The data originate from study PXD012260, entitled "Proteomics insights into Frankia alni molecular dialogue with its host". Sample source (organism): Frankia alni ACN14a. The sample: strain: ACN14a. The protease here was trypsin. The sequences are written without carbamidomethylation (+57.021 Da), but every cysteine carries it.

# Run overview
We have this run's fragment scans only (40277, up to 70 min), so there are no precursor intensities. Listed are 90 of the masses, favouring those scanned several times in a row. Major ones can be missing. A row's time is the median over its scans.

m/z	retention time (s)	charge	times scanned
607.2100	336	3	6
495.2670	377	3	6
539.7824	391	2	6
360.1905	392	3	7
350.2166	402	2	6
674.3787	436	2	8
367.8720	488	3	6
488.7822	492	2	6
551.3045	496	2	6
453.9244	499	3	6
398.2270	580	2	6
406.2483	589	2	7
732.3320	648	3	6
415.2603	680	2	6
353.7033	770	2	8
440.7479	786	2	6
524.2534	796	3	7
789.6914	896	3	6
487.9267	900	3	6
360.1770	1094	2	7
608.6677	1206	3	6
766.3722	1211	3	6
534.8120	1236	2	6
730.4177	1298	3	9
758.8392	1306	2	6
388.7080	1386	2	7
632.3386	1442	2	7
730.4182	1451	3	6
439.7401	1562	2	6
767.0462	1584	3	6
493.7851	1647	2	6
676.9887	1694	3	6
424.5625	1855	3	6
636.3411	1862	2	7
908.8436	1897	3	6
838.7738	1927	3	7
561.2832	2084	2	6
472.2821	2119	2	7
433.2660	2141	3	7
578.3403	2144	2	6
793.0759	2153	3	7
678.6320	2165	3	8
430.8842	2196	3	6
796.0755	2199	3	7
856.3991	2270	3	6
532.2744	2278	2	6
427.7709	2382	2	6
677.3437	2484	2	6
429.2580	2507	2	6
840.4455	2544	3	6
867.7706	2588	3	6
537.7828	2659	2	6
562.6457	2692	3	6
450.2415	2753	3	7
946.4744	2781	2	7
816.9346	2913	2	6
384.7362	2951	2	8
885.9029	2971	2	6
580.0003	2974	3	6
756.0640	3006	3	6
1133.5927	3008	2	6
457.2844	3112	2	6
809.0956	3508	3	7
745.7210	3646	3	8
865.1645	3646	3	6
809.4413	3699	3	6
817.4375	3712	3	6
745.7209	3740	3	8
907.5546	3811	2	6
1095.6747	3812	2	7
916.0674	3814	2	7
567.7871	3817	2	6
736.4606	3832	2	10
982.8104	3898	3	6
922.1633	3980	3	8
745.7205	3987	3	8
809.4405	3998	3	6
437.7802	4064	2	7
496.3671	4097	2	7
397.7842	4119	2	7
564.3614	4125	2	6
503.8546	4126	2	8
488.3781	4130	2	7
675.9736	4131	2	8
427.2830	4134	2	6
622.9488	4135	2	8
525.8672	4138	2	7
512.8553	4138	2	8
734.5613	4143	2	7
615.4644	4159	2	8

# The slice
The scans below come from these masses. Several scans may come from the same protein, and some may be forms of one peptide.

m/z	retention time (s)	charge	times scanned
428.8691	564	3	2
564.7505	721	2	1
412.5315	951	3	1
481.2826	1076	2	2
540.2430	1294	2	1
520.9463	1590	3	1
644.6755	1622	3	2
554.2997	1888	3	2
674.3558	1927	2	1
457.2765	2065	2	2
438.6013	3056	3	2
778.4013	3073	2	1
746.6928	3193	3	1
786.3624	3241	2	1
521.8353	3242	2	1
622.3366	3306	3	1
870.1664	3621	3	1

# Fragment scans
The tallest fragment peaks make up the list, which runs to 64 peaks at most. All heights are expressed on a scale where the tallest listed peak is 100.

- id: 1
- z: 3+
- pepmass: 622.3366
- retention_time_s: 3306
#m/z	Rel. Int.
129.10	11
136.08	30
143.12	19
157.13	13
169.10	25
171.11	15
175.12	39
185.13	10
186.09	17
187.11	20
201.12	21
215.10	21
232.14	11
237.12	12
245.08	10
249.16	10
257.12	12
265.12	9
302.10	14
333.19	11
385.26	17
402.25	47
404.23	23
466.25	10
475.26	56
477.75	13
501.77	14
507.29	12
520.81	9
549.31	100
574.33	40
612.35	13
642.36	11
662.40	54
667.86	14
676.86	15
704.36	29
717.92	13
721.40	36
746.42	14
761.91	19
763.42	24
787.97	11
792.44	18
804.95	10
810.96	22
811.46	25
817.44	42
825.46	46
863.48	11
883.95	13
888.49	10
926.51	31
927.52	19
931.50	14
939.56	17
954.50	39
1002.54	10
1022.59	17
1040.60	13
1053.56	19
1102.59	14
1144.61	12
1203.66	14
Top hit: AGGAPPGLAAPAAAAFVAATGR (confidence 99%)
Protein: Succinyl-diaminopimelate desuccinylase (dapE, Q0RCS8)
Fragment matches: 175.12: y1; 186.09: b3; 232.14: y2; 257.12: b4; 333.19: y3; 404.23: y4; 475.26: y5; 507.29: int. PPGLAA; 574.33: y6; 721.40: y7; 763.42: b10; 792.44: y8; 804.95: y18++; 863.48: y9; 888.49: y21-H2O++; 931.50: b12; 1002.54: b13; 1102.59: y12; 1144.61: b15
Another precursor seems to contribute: VDEGIEGLVHISELAER, 3+, precursor 622.66. Ions: 704.36: y6; 817.44: y7; 954.50: y8; 1053.56: y9

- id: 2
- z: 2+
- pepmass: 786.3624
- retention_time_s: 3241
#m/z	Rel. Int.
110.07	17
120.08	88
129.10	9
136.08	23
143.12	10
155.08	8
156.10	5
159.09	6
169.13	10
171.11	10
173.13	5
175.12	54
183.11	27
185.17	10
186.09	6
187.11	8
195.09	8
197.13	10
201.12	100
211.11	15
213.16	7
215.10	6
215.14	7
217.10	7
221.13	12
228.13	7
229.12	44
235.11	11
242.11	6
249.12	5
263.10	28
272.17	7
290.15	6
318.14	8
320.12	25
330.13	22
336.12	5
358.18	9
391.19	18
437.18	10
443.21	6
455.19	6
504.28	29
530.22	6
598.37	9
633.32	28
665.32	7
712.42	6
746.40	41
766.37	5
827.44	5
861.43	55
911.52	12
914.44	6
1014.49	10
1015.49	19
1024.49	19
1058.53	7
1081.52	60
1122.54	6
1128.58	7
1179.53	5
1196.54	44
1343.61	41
Top hit: EVFDGYDLELTDR (confidence 99%)
Protein: Succinyl-diaminopimelate desuccinylase (dapE, Q0RCS8)
Fragment matches: 120.08: imm. F; 136.08: imm. Y; 175.12: y1; 197.13: int. LT-H2O; 201.12: a2; 211.11: b2-H2O; 215.14: int. LT; 229.12: b2; 235.11: int. FD-CO; 263.10: int. FD; 290.15: y2; 320.12: int. FDG; 336.12: int. DGY; 358.18: b3-H2O; 391.19: y3; 504.28: y4; 530.22: b5-H2O; 633.32: y5; 746.40: y6; 861.43: y7; 1024.49: y8; 1081.52: y9; 1196.54: y10; 1343.61: y11

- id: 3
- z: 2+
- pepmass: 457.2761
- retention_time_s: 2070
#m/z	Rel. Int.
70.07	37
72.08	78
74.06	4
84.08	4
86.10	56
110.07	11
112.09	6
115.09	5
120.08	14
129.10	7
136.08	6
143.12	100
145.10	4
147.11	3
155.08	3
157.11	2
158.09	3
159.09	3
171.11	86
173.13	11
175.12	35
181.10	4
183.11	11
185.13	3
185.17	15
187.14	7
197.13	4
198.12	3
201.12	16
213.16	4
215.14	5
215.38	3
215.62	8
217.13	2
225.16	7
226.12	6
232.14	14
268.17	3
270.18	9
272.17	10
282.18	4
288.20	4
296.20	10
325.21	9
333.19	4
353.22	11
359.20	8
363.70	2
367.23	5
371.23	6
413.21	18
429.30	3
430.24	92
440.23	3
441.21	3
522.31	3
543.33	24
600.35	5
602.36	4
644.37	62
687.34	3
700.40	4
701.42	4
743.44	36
Top hit: AVVTLPGTR (confidence 99%)
Protein: Succinyl-diaminopimelate desuccinylase (dapE, Q0RCS8)
Fragment matches: 70.07: imm. P; 72.08: imm. V; 74.06: imm. T; 86.10: imm. L/I; 112.09: imm. R-NH3; 143.12: a2; 155.08: int. PG; 157.11: y1-H2O; 158.09: y1-NH3; 171.11: b2; 173.13: int. VT-CO; 175.12: y1; 183.11: int. VT-H2O; 187.14: int. TL-CO; 197.13: int. TL-H2O; 201.12: int. VT; 215.14: int. TL; 215.62: y4++; 268.17: int. LPG; 270.18: b3; 272.17: y5++; 333.19: y3; 353.22: b4-H2O; 371.23: b4; 413.21: y4-NH3; 430.24: y4; 543.33: y5; 644.37: y6; 743.44: y7

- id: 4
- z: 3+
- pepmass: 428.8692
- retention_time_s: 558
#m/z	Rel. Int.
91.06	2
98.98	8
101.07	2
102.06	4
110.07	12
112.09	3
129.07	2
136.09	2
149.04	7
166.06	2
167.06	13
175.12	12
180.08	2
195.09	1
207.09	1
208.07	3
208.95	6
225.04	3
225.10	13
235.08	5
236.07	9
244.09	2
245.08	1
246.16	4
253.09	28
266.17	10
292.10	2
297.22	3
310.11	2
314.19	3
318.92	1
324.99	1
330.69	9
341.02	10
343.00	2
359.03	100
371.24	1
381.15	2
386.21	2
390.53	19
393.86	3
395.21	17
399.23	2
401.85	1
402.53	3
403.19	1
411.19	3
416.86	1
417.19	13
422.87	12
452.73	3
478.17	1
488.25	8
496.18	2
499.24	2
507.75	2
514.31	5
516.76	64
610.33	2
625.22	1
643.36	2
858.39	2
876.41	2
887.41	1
Top hit: DHGADEESIRR (confidence 99%)
Protein: Tyrosine specific protein phosphatase (FRAAL1993, Q0RP91)
Fragment matches: 101.07: int. GA-CO; 102.06: imm. E; 110.07: imm. H; 112.09: imm. R-NH3; 129.07: int. GA; 175.12: y1; 195.09: int. HG; 225.10: a2; 235.08: b2-H2O; 244.09: int. GAD; 245.08: int. DE; 253.09: b2; 266.17: y4++; 292.10: b3-H2O; 310.11: b3; 314.19: y2-NH3; 330.69: y5++; 381.15: b4; 386.21: y6-H2O++; 390.53: y10+++; 395.21: y6++; 422.87: precursor-H2O+++; 452.73: y7++; 478.17: b5-H2O; 488.25: y8++; 496.18: b5; 507.75: y9-H2O++; 514.31: y4-NH3; 516.76: y9++; 625.22: b6; 643.36: y5-NH3; 887.41: y7-NH3

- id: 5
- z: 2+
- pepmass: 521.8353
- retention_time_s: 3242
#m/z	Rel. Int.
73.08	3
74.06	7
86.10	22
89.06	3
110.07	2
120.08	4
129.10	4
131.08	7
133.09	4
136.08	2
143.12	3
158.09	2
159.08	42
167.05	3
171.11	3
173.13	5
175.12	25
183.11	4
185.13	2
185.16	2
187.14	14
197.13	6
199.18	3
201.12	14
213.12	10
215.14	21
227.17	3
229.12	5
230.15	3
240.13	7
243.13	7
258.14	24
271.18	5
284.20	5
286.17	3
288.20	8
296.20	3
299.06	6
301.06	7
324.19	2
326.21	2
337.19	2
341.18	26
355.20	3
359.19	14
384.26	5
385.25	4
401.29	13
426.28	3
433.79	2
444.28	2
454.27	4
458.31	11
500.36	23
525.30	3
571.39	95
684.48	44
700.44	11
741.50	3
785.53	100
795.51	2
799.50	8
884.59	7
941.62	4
Top hit: TGVTIAVLLR (confidence 99%)
Protein: Tyrosine specific protein phosphatase (FRAAL1993, Q0RP91)
Fragment matches: 74.06: a1; 86.10: imm. L/I; 131.08: a2; 143.12: int. AV-CO; 158.09: y1-NH3; 159.08: b2; 171.11: int. AV; 173.13: int. VT-CO; 175.12: y1; 183.11: int. VT-H2O; 185.13: int. IA; 187.14: int. TI-CO; 197.13: int. TI-H2O; 199.18: int. LL-CO; 201.12: int. VT; 215.14: int. TI; 227.17: int. LL; 230.15: a3; 240.13: b3-H2O; 258.14: b3; 271.18: y2-NH3; 284.20: int. IAV; 286.17: int. TIA; 288.20: y2; 341.18: b4-H2O; 359.19: b4; 384.26: y3-NH3; 401.29: y3; 433.79: y8-H2O++; 454.27: b5-H2O; 500.36: y4; 525.30: b6-H2O; 571.39: y5; 684.48: y6; 785.53: y7; 884.59: y8; 941.62: y9

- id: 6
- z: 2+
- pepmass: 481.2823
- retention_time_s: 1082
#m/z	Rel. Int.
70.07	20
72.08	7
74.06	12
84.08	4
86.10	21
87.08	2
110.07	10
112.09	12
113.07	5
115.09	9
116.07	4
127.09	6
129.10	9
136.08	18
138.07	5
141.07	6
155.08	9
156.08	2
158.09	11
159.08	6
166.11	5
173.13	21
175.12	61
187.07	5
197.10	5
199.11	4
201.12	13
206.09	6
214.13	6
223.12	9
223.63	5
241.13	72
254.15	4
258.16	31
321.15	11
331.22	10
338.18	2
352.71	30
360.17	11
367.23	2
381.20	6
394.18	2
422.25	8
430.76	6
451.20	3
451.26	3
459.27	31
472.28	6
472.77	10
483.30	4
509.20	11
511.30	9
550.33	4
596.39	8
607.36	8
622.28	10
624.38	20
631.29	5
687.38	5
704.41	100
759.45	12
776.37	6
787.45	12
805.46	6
Top hit: TRPGVLYR (confidence 99%)
Protein: Tyrosine specific protein phosphatase (FRAAL1993, Q0RP91)
Fragment matches: 70.07: imm. P; 72.08: imm. V; 74.06: a1; 86.10: imm. L/I; 112.09: imm. R-NH3; 127.09: int. PG-CO; 136.08: imm. Y; 155.08: int. PG; 158.09: y1-NH3; 175.12: y1; 241.13: b2-NH3; 254.15: int. PGV; 258.16: b2; 321.15: y2-NH3; 338.18: y2; 352.71: y6++; 367.23: int. PGVL; 422.25: y7-NH3++; 430.76: y7++; 451.26: y3; 472.28: precursor-H2O++; 472.77: precursor-NH3++; 483.30: a5; 511.30: b5; 550.33: y4; 596.39: a6; 607.36: y5; 624.38: b6; 687.38: y6-NH3; 704.41: y6; 759.45: a7; 787.45: b7

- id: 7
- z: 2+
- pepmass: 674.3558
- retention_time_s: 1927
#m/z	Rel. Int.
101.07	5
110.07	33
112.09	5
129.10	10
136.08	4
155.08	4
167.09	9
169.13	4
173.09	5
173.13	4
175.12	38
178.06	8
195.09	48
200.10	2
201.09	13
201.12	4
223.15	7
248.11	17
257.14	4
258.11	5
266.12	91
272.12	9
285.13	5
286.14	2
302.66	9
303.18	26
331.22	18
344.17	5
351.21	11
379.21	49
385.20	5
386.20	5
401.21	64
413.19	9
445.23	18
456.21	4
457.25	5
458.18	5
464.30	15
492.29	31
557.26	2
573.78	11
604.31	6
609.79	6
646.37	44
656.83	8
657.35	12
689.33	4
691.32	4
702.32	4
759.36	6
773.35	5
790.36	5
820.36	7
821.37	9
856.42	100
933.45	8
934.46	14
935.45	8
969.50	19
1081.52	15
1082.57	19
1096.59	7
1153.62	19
Top hit: GHALLPGVSDPER (confidence 99%)
Protein: Tyrosine specific protein phosphatase (FRAAL1993, Q0RP91)
Fragment matches: 110.07: imm. H; 112.09: imm. R-NH3; 155.08: int. PG; 167.09: a2; 175.12: y1; 195.09: b2; 248.11: b3-H2O; 266.12: b3; 351.21: a4; 379.21: b4; 401.21: y3; 456.21: int. PGVSD; 464.30: a5; 492.29: b5; 646.37: b7; 759.36: y7; 856.42: y8; 969.50: y9; 1153.62: y11

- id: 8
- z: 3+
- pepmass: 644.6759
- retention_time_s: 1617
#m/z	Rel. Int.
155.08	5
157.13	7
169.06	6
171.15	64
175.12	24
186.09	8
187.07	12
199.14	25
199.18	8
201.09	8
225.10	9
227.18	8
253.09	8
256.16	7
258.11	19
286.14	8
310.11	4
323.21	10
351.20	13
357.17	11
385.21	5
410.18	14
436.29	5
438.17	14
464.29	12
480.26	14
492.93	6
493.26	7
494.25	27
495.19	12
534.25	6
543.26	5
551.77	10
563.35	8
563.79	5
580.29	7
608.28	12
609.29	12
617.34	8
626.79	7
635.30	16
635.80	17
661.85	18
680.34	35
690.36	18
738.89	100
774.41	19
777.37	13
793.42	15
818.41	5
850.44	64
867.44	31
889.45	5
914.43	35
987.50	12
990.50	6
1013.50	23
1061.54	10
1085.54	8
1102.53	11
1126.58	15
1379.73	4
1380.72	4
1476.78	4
Top hit: VVGEAPGPVLVHCAAGKDR (confidence 99%)
Protein: Tyrosine specific protein phosphatase (FRAAL1993, Q0RP91)
Fragment matches: 155.08: int. PG; 169.06: int. GE-H2O; 171.15: a2; 175.12: y1; 187.07: int. GE; 199.14: b2; 201.09: int. EA; 256.16: b3; 258.11: int. GEA; 286.14: int. VGE; 351.20: int. PGPV; 385.21: b4; 464.29: int. PGPVL; 563.35: int. PGPVLV; 563.79: y10++; 617.34: y6; 661.85: y12++; 690.36: y13++; 738.89: y14++; 774.41: y15++; 777.37: y7; 867.44: y17++; 914.43: y8; 1013.50: y9; 1126.58: y10; 1379.73: y13; 1380.72: y13 13C; 1476.78: y14

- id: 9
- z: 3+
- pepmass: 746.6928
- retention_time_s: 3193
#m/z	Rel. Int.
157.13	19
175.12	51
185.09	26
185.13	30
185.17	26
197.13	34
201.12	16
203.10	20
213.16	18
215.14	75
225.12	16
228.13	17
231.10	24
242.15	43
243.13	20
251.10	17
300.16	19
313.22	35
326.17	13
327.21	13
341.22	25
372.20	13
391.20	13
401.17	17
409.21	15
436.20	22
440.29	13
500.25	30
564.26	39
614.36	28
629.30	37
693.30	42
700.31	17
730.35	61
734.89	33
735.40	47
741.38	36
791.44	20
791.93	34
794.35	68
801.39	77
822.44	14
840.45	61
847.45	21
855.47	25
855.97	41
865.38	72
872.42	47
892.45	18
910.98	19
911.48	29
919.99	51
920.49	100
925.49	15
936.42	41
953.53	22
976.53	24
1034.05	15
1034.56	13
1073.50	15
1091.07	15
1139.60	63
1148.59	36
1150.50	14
Top hit: LAGVVEGDVLADYAATEQNM[Oxidation]R (confidence 99%)
Protein: Tyrosine specific protein phosphatase (FRAAL1993, Q0RP91)
Fragment matches: 157.13: a2; 175.12: y1; 185.13: b2; 228.13: int. AGV; 242.15: b3; 300.16: int. LAD; 313.22: a4; 327.21: int. AGVV; 341.22: b4; 372.20: y3-CH4SO; 401.17: int. VEGD; 436.20: y3; 440.29: b5; 500.25: y4-CH4SO; 564.26: y4; 629.30: y5-CH4SO; 693.30: y5; 730.35: y6-CH4SO; 741.38: b8; 794.35: y6; 801.39: y7-CH4SO; 822.44: b9-H2O; 840.45: b9; 865.38: y7; 872.42: y8-CH4SO; 936.42: y8; 953.53: b10; 1139.60: b12

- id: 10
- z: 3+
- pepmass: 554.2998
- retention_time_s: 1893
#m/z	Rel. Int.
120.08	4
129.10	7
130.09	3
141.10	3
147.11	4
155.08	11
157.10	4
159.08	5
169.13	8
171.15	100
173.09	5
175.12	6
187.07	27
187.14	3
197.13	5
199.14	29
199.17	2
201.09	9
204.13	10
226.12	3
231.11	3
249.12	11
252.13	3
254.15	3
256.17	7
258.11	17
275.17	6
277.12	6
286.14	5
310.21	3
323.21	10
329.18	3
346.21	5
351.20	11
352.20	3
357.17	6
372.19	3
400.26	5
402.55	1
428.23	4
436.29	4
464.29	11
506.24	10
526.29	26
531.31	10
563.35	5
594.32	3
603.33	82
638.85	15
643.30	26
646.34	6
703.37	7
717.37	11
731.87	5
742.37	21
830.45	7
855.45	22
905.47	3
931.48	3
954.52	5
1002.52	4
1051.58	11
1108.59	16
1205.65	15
Compared with scan 8, the neutral mass is about 271.13 Da lighter. The peaks in common include scan 8's b2 and b3. Moved by the same mass: scan 8's y6 to 346.21 (y4 here), y7 to 506.24 (y5 here), y8 to 643.30 (y6 here), y9 to 742.37 (y7 here), y10 to 855.45 (y8 here).
Top hit: VVGEAPGPVLVHCAAGK (confidence 99%)
Protein: Tyrosine specific protein phosphatase (FRAAL1993, Q0RP91)
Fragment matches: 129.10: y1-H2O; 130.09: y1-NH3; 147.11: y1; 155.08: int. PG; 157.10: int. VG; 159.08: int. GE-CO; 169.13: int. PV-CO; 171.15: a2; 173.09: int. EA-CO; 187.07: int. GE; 197.13: int. PV; 199.14: b2; 201.09: int. EA; 204.13: y2; 226.12: int. APG; 252.13: int. PGP; 254.15: int. GPV; 256.17: b3; 258.11: int. GEA; 275.17: y3; 286.14: int. VGE; 310.21: int. PVL; 329.18: y4-NH3; 346.21: y4; 351.20: int. PGPV; 428.23: y8++; 464.29: int. PGPVL; 506.24: y5; 526.29: y10++; 563.35: int. PGPVLV; 603.33: y12++; 638.85: y13++; 643.30: y6; 703.37: y14++; 731.87: y15++; 742.37: y7; 855.45: y8; 954.52: y9; 1051.58: y10; 1108.59: y11; 1205.65: y12

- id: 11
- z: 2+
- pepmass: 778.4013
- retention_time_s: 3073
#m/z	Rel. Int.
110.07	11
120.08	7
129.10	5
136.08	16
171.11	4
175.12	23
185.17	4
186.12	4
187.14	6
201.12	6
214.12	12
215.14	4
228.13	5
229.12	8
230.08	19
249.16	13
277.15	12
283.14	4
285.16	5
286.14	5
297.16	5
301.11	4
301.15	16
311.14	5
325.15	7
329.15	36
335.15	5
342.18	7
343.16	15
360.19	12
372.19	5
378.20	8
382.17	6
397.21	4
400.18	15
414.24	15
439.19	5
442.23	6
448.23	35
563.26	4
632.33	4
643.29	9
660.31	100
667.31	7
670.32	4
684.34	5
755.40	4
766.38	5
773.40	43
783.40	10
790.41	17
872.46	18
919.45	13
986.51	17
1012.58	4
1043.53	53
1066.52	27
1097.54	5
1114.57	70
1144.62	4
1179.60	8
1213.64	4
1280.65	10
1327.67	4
Top hit: IDGGVAGNVIPDLCR (confidence 99%)
Protein: Succinyl-diaminopimelate desuccinylase (dapE, Q0RCS8)
Fragment matches: 171.11: int. VA; 175.12: y1; 186.12: int. NV-CO; 201.12: a2; 214.12: int. NV; 228.13: int. GVA; 229.12: b2; 230.08: int. DGG; 285.16: int. GGVA; 286.14: b3; 325.15: b4-H2O; 329.15: int. DGGV; 335.15: y2; 342.18: int. VAGN; 343.16: b4; 414.24: a5; 442.23: b5; 448.23: y3; 563.26: y4; 643.29: y5-NH3; 660.31: y5; 667.31: b8-NH3; 773.40: y6; 783.40: b9; 872.46: y7; 986.51: y8; 1043.53: y9; 1097.54: y10-NH3; 1114.57: y10; 1213.64: y11; 1327.67: y13
Another precursor seems to contribute: IYTIFEGTSEIQR, 2+, precursor 778.90. Ions: 277.15: b2; 378.20: b3; 790.41: y7; 919.45: y8; 1066.52: y9; 1179.60: y10; 1280.65: y11

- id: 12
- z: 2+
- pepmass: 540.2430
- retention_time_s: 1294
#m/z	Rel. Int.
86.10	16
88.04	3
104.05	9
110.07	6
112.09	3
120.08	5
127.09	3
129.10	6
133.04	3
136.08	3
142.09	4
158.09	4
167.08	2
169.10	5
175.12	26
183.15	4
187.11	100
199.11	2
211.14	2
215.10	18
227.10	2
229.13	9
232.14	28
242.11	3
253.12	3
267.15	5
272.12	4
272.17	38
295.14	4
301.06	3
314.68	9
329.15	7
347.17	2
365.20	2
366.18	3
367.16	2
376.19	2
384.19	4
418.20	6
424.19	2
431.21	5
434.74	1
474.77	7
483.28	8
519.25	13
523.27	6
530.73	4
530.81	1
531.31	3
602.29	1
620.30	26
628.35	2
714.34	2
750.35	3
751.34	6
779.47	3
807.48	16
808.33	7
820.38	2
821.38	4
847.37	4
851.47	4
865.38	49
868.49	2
Top hit: DVGGMTTADGR (confidence 99%)
Protein: Tyrosine specific protein phosphatase (FRAAL1993, Q0RP91)
Fragment matches: 88.04: a1; 104.05: imm. M; 112.09: imm. R-NH3; 158.09: y1-NH3; 175.12: y1; 187.11: a2; 215.10: b2; 232.14: y2; 272.12: b3; 329.15: b4; 347.17: y3; 367.16: y7-H2O++; 418.20: y4; 424.19: y9-H2O++; 519.25: y5; 602.29: y6-H2O; 620.30: y6; 751.34: y7; 847.37: y9-H2O; 865.38: y9

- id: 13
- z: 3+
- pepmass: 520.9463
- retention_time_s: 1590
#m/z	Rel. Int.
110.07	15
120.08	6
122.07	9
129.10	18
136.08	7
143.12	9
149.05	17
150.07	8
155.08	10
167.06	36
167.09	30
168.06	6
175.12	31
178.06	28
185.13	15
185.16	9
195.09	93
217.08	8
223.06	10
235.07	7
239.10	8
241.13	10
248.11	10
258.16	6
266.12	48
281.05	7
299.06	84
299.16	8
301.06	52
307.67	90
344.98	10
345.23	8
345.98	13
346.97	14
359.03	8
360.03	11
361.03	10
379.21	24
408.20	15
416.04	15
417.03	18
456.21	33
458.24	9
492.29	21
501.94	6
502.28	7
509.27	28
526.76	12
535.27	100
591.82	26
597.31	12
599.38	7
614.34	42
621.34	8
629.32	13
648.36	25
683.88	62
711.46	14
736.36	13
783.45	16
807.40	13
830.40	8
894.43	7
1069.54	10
Relative to scan 7, this peptide measures about 213.12 Da heavier. The peaks in common include that scan's b2, b3, b4, b5 and y1. Moved by the same mass: scan 7's y3 to 614.34 (y5 here), y8 to 1069.54 (y10 here).
Top hit: GHALLPGVSDPERGR (confidence 99%)
Protein: Tyrosine specific protein phosphatase (FRAAL1993, Q0RP91)
Fragment matches: 110.07: imm. H; 155.08: int. PG; 167.09: a2; 175.12: y1; 185.13: int. AL; 195.09: b2; 248.11: b3-H2O; 266.12: b3; 299.16: y5-NH3++; 307.67: y5++; 379.21: b4; 456.21: int. PGVSD; 458.24: y8++; 492.29: b5; 501.94: y14+++; 502.28: y14+++ 13C; 526.76: y10-NH3++; 535.27: y10++; 591.82: y11++; 597.31: y5-NH3; 614.34: y5; 648.36: y12++; 683.88: y13++; 1069.54: y10

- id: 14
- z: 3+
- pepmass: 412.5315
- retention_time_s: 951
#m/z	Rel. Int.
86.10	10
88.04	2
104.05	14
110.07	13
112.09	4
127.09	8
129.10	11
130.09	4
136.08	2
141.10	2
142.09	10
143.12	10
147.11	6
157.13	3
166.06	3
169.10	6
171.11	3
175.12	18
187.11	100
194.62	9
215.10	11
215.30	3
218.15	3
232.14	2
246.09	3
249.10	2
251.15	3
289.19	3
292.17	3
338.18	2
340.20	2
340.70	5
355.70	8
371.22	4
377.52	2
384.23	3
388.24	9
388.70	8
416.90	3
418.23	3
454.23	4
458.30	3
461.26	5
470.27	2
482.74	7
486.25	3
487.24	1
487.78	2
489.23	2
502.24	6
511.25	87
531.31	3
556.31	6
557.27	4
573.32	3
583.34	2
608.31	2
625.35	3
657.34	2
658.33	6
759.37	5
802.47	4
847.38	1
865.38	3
Compared with scan 12, the neutral mass is about 156.10 Da heavier. Recurring here: scan 12's b2 and y1. Shifted by that mass: that scan's y2 to 388.24 (y3 here).
Top hit: DVGGMTTADGRR (confidence 99%)
Protein: Tyrosine specific protein phosphatase (FRAAL1993, Q0RP91)
Fragment matches: 88.04: a1; 104.05: imm. M; 112.09: imm. R-NH3; 175.12: y1; 187.11: a2; 194.62: y3++; 215.10: b2; 246.09: int. GGM; 338.18: y6++; 371.22: y3-NH3; 388.24: y3; 388.70: y7++; 454.23: y8++; 482.74: y9++; 486.25: y4-NH3; 502.24: y10-H2O++; 511.25: y10++; 657.34: y6-H2O; 658.33: y6-NH3; 759.37: y7-NH3

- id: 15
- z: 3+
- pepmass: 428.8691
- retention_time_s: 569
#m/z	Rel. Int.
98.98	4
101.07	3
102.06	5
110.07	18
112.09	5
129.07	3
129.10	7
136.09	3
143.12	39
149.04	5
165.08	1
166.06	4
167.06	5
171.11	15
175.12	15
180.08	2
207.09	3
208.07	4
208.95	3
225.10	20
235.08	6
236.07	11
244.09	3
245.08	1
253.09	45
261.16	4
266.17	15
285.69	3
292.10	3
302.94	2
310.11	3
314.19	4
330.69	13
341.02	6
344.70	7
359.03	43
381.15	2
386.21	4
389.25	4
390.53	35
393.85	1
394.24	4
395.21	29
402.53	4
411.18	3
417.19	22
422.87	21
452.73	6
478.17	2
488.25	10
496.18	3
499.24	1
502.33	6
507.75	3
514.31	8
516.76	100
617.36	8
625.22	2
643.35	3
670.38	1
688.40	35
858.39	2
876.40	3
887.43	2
Same precursor as scan 4 and at about the same time. Shared peaks include that scan's y1, y4++, y5++, y6++, y7++, y8++, y9++ and y10+++.
Top hit: DHGADEESIRR (confidence 99%)
Protein: Tyrosine specific protein phosphatase (FRAAL1993, Q0RP91)
Fragment matches: 101.07: int. GA-CO; 102.06: imm. E; 110.07: imm. H; 112.09: imm. R-NH3; 129.07: int. GA; 175.12: y1; 225.10: a2; 235.08: b2-H2O; 244.09: int. GAD; 245.08: int. DE; 253.09: b2; 266.17: y4++; 292.10: b3-H2O; 310.11: b3; 314.19: y2-NH3; 330.69: y5++; 381.15: b4; 386.21: y6-H2O++; 390.53: y10+++; 395.21: y6++; 422.87: precursor-H2O+++; 452.73: y7++; 478.17: b5-H2O; 488.25: y8++; 496.18: b5; 507.75: y9-H2O++; 514.31: y4-NH3; 516.76: y9++; 625.22: b6; 643.35: y5-NH3; 887.43: y7-NH3
Another precursor seems to contribute: AVADIKGGK, 2+, precursor 429.76. Ions: 171.11: b2; 261.16: y3; 389.25: y4; 502.33: y5; 617.36: y6; 688.40: y7

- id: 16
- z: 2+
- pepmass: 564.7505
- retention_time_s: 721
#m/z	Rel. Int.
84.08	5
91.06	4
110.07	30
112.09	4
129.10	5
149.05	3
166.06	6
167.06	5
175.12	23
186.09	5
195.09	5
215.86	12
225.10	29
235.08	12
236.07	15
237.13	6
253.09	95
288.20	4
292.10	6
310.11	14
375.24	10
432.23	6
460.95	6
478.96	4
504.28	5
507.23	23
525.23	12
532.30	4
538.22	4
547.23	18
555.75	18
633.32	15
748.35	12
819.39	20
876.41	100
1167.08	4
Relative to scan 15, this peptide measures about 156.10 Da lighter. The peaks in common include scan 15's b2, b3 and y1.
Top hit: DHGADEESIR (confidence 99%)
Protein: Tyrosine specific protein phosphatase (FRAAL1993, Q0RP91)
Fragment matches: 110.07: imm. H; 112.09: imm. R-NH3; 175.12: y1; 195.09: int. HG; 225.10: a2; 235.08: b2-H2O; 253.09: b2; 288.20: y2; 292.10: b3-H2O; 310.11: b3; 375.24: y3; 504.28: y4; 507.23: y9++; 555.75: precursor-H2O++; 633.32: y5; 748.35: y6; 819.39: y7; 876.41: y8

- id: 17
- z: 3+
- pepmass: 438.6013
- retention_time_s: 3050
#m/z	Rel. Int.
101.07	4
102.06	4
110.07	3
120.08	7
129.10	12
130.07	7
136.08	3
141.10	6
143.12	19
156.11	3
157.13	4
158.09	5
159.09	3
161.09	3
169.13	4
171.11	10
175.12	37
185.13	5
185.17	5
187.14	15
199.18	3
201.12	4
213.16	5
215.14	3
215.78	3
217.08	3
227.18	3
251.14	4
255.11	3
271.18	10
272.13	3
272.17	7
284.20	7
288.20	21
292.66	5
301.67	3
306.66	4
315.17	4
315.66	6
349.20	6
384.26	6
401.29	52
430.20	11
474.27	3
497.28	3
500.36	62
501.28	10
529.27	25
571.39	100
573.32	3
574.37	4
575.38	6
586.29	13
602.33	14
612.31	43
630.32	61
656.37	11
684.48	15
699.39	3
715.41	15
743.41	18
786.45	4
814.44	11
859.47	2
Against scan 5, this peptide measures about 271.13 Da heavier. Recurring here: that scan's y1, y2, y3, y4, y5 and y6. Shifted by that mass: scan 5's b2 to 430.20 (b4 here), b3 to 529.27 (b5 here), b4 to 630.32 (b6 here).
Top hit: DRTGVTIAVLLR (confidence 99%)
Protein: Tyrosine specific protein phosphatase (FRAAL1993, Q0RP91)
Fragment matches: 143.12: int. AV-CO; 157.13: int. IA-CO; 158.09: y1-NH3; 171.11: int. AV; 175.12: y1; 185.13: int. IA; 185.17: int. VL-CO; 187.14: int. TI-CO; 199.18: int. LL-CO; 201.12: int. VT; 213.16: int. VL; 215.14: int. TI; 227.18: int. LL; 255.11: b2-NH3; 271.18: y2-NH3; 272.13: b2; 284.20: int. IAV; 288.20: y2; 306.66: b6-H2O++; 315.66: b6++; 384.26: y3-NH3; 401.29: y3; 430.20: b4; 500.36: y4; 501.28: a5; 529.27: b5; 571.39: y5; 602.33: a6; 612.31: b6-H2O; 630.32: b6; 684.48: y6; 715.41: a7; 743.41: b7; 786.45: a8; 814.44: b8

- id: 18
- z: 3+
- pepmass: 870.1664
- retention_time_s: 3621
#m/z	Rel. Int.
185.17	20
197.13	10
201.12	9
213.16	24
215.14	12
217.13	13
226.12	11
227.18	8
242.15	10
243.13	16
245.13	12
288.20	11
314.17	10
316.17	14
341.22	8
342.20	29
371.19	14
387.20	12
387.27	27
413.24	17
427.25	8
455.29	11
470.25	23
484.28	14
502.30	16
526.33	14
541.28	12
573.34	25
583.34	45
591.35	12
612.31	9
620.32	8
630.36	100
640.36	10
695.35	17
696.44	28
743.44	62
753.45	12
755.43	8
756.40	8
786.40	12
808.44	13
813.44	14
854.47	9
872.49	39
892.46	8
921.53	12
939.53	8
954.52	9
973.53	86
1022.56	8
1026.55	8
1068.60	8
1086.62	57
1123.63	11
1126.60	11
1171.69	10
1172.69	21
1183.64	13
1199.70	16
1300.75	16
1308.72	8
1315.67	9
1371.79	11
Top hit: no confident match

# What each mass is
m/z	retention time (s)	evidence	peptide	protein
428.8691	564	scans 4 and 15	DHGADEESIRR	Tyrosine specific protein phosphatase (Q0RP91)
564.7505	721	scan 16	DHGADEESIR	Tyrosine specific protein phosphatase (Q0RP91)
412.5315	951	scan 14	DVGGMTTADGRR	Tyrosine specific protein phosphatase (Q0RP91)
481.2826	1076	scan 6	TRPGVLYR	Tyrosine specific protein phosphatase (Q0RP91)
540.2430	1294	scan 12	DVGGMTTADGR	Tyrosine specific protein phosphatase (Q0RP91)
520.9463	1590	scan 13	GHALLPGVSDPERGR	Tyrosine specific protein phosphatase (Q0RP91)
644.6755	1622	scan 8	VVGEAPGPVLVHCAAGKDR	Tyrosine specific protein phosphatase (Q0RP91)
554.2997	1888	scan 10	VVGEAPGPVLVHCAAGK	Tyrosine specific protein phosphatase (Q0RP91)
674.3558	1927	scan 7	GHALLPGVSDPER	Tyrosine specific protein phosphatase (Q0RP91)
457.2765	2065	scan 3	AVVTLPGTR	dapE
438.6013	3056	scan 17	DRTGVTIAVLLR	Tyrosine specific protein phosphatase (Q0RP91)
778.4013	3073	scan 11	IDGGVAGNVIPDLCR	dapE
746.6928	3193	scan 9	LAGVVEGDVLADYAATEQNM[Oxidation]R	Tyrosine specific protein phosphatase (Q0RP91)
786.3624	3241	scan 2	EVFDGYDLELTDR	dapE
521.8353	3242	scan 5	TGVTIAVLLR	Tyrosine specific protein phosphatase (Q0RP91)
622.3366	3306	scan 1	AGGAPPGLAAPAAAAFVAATGR	dapE
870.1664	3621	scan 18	unlabelled	-

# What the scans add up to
- Scans 1, 2, 3 and 11: 4 peptides of Succinyl-diaminopimelate desuccinylase (dapE, Q0RCS8). These scans cover residues 181-189, 236-250 and 272-306 of its 363 residues.
- Scans 4, 5, 6, 7, 8, 9, 10, 12, 13, 14, 15, 16 and 17: 12 peptides of Tyrosine specific protein phosphatase (FRAAL1993, Q0RP91). These scans cover residues 35-54, 146-195, 203-217 and 247-257 of its 264 residues.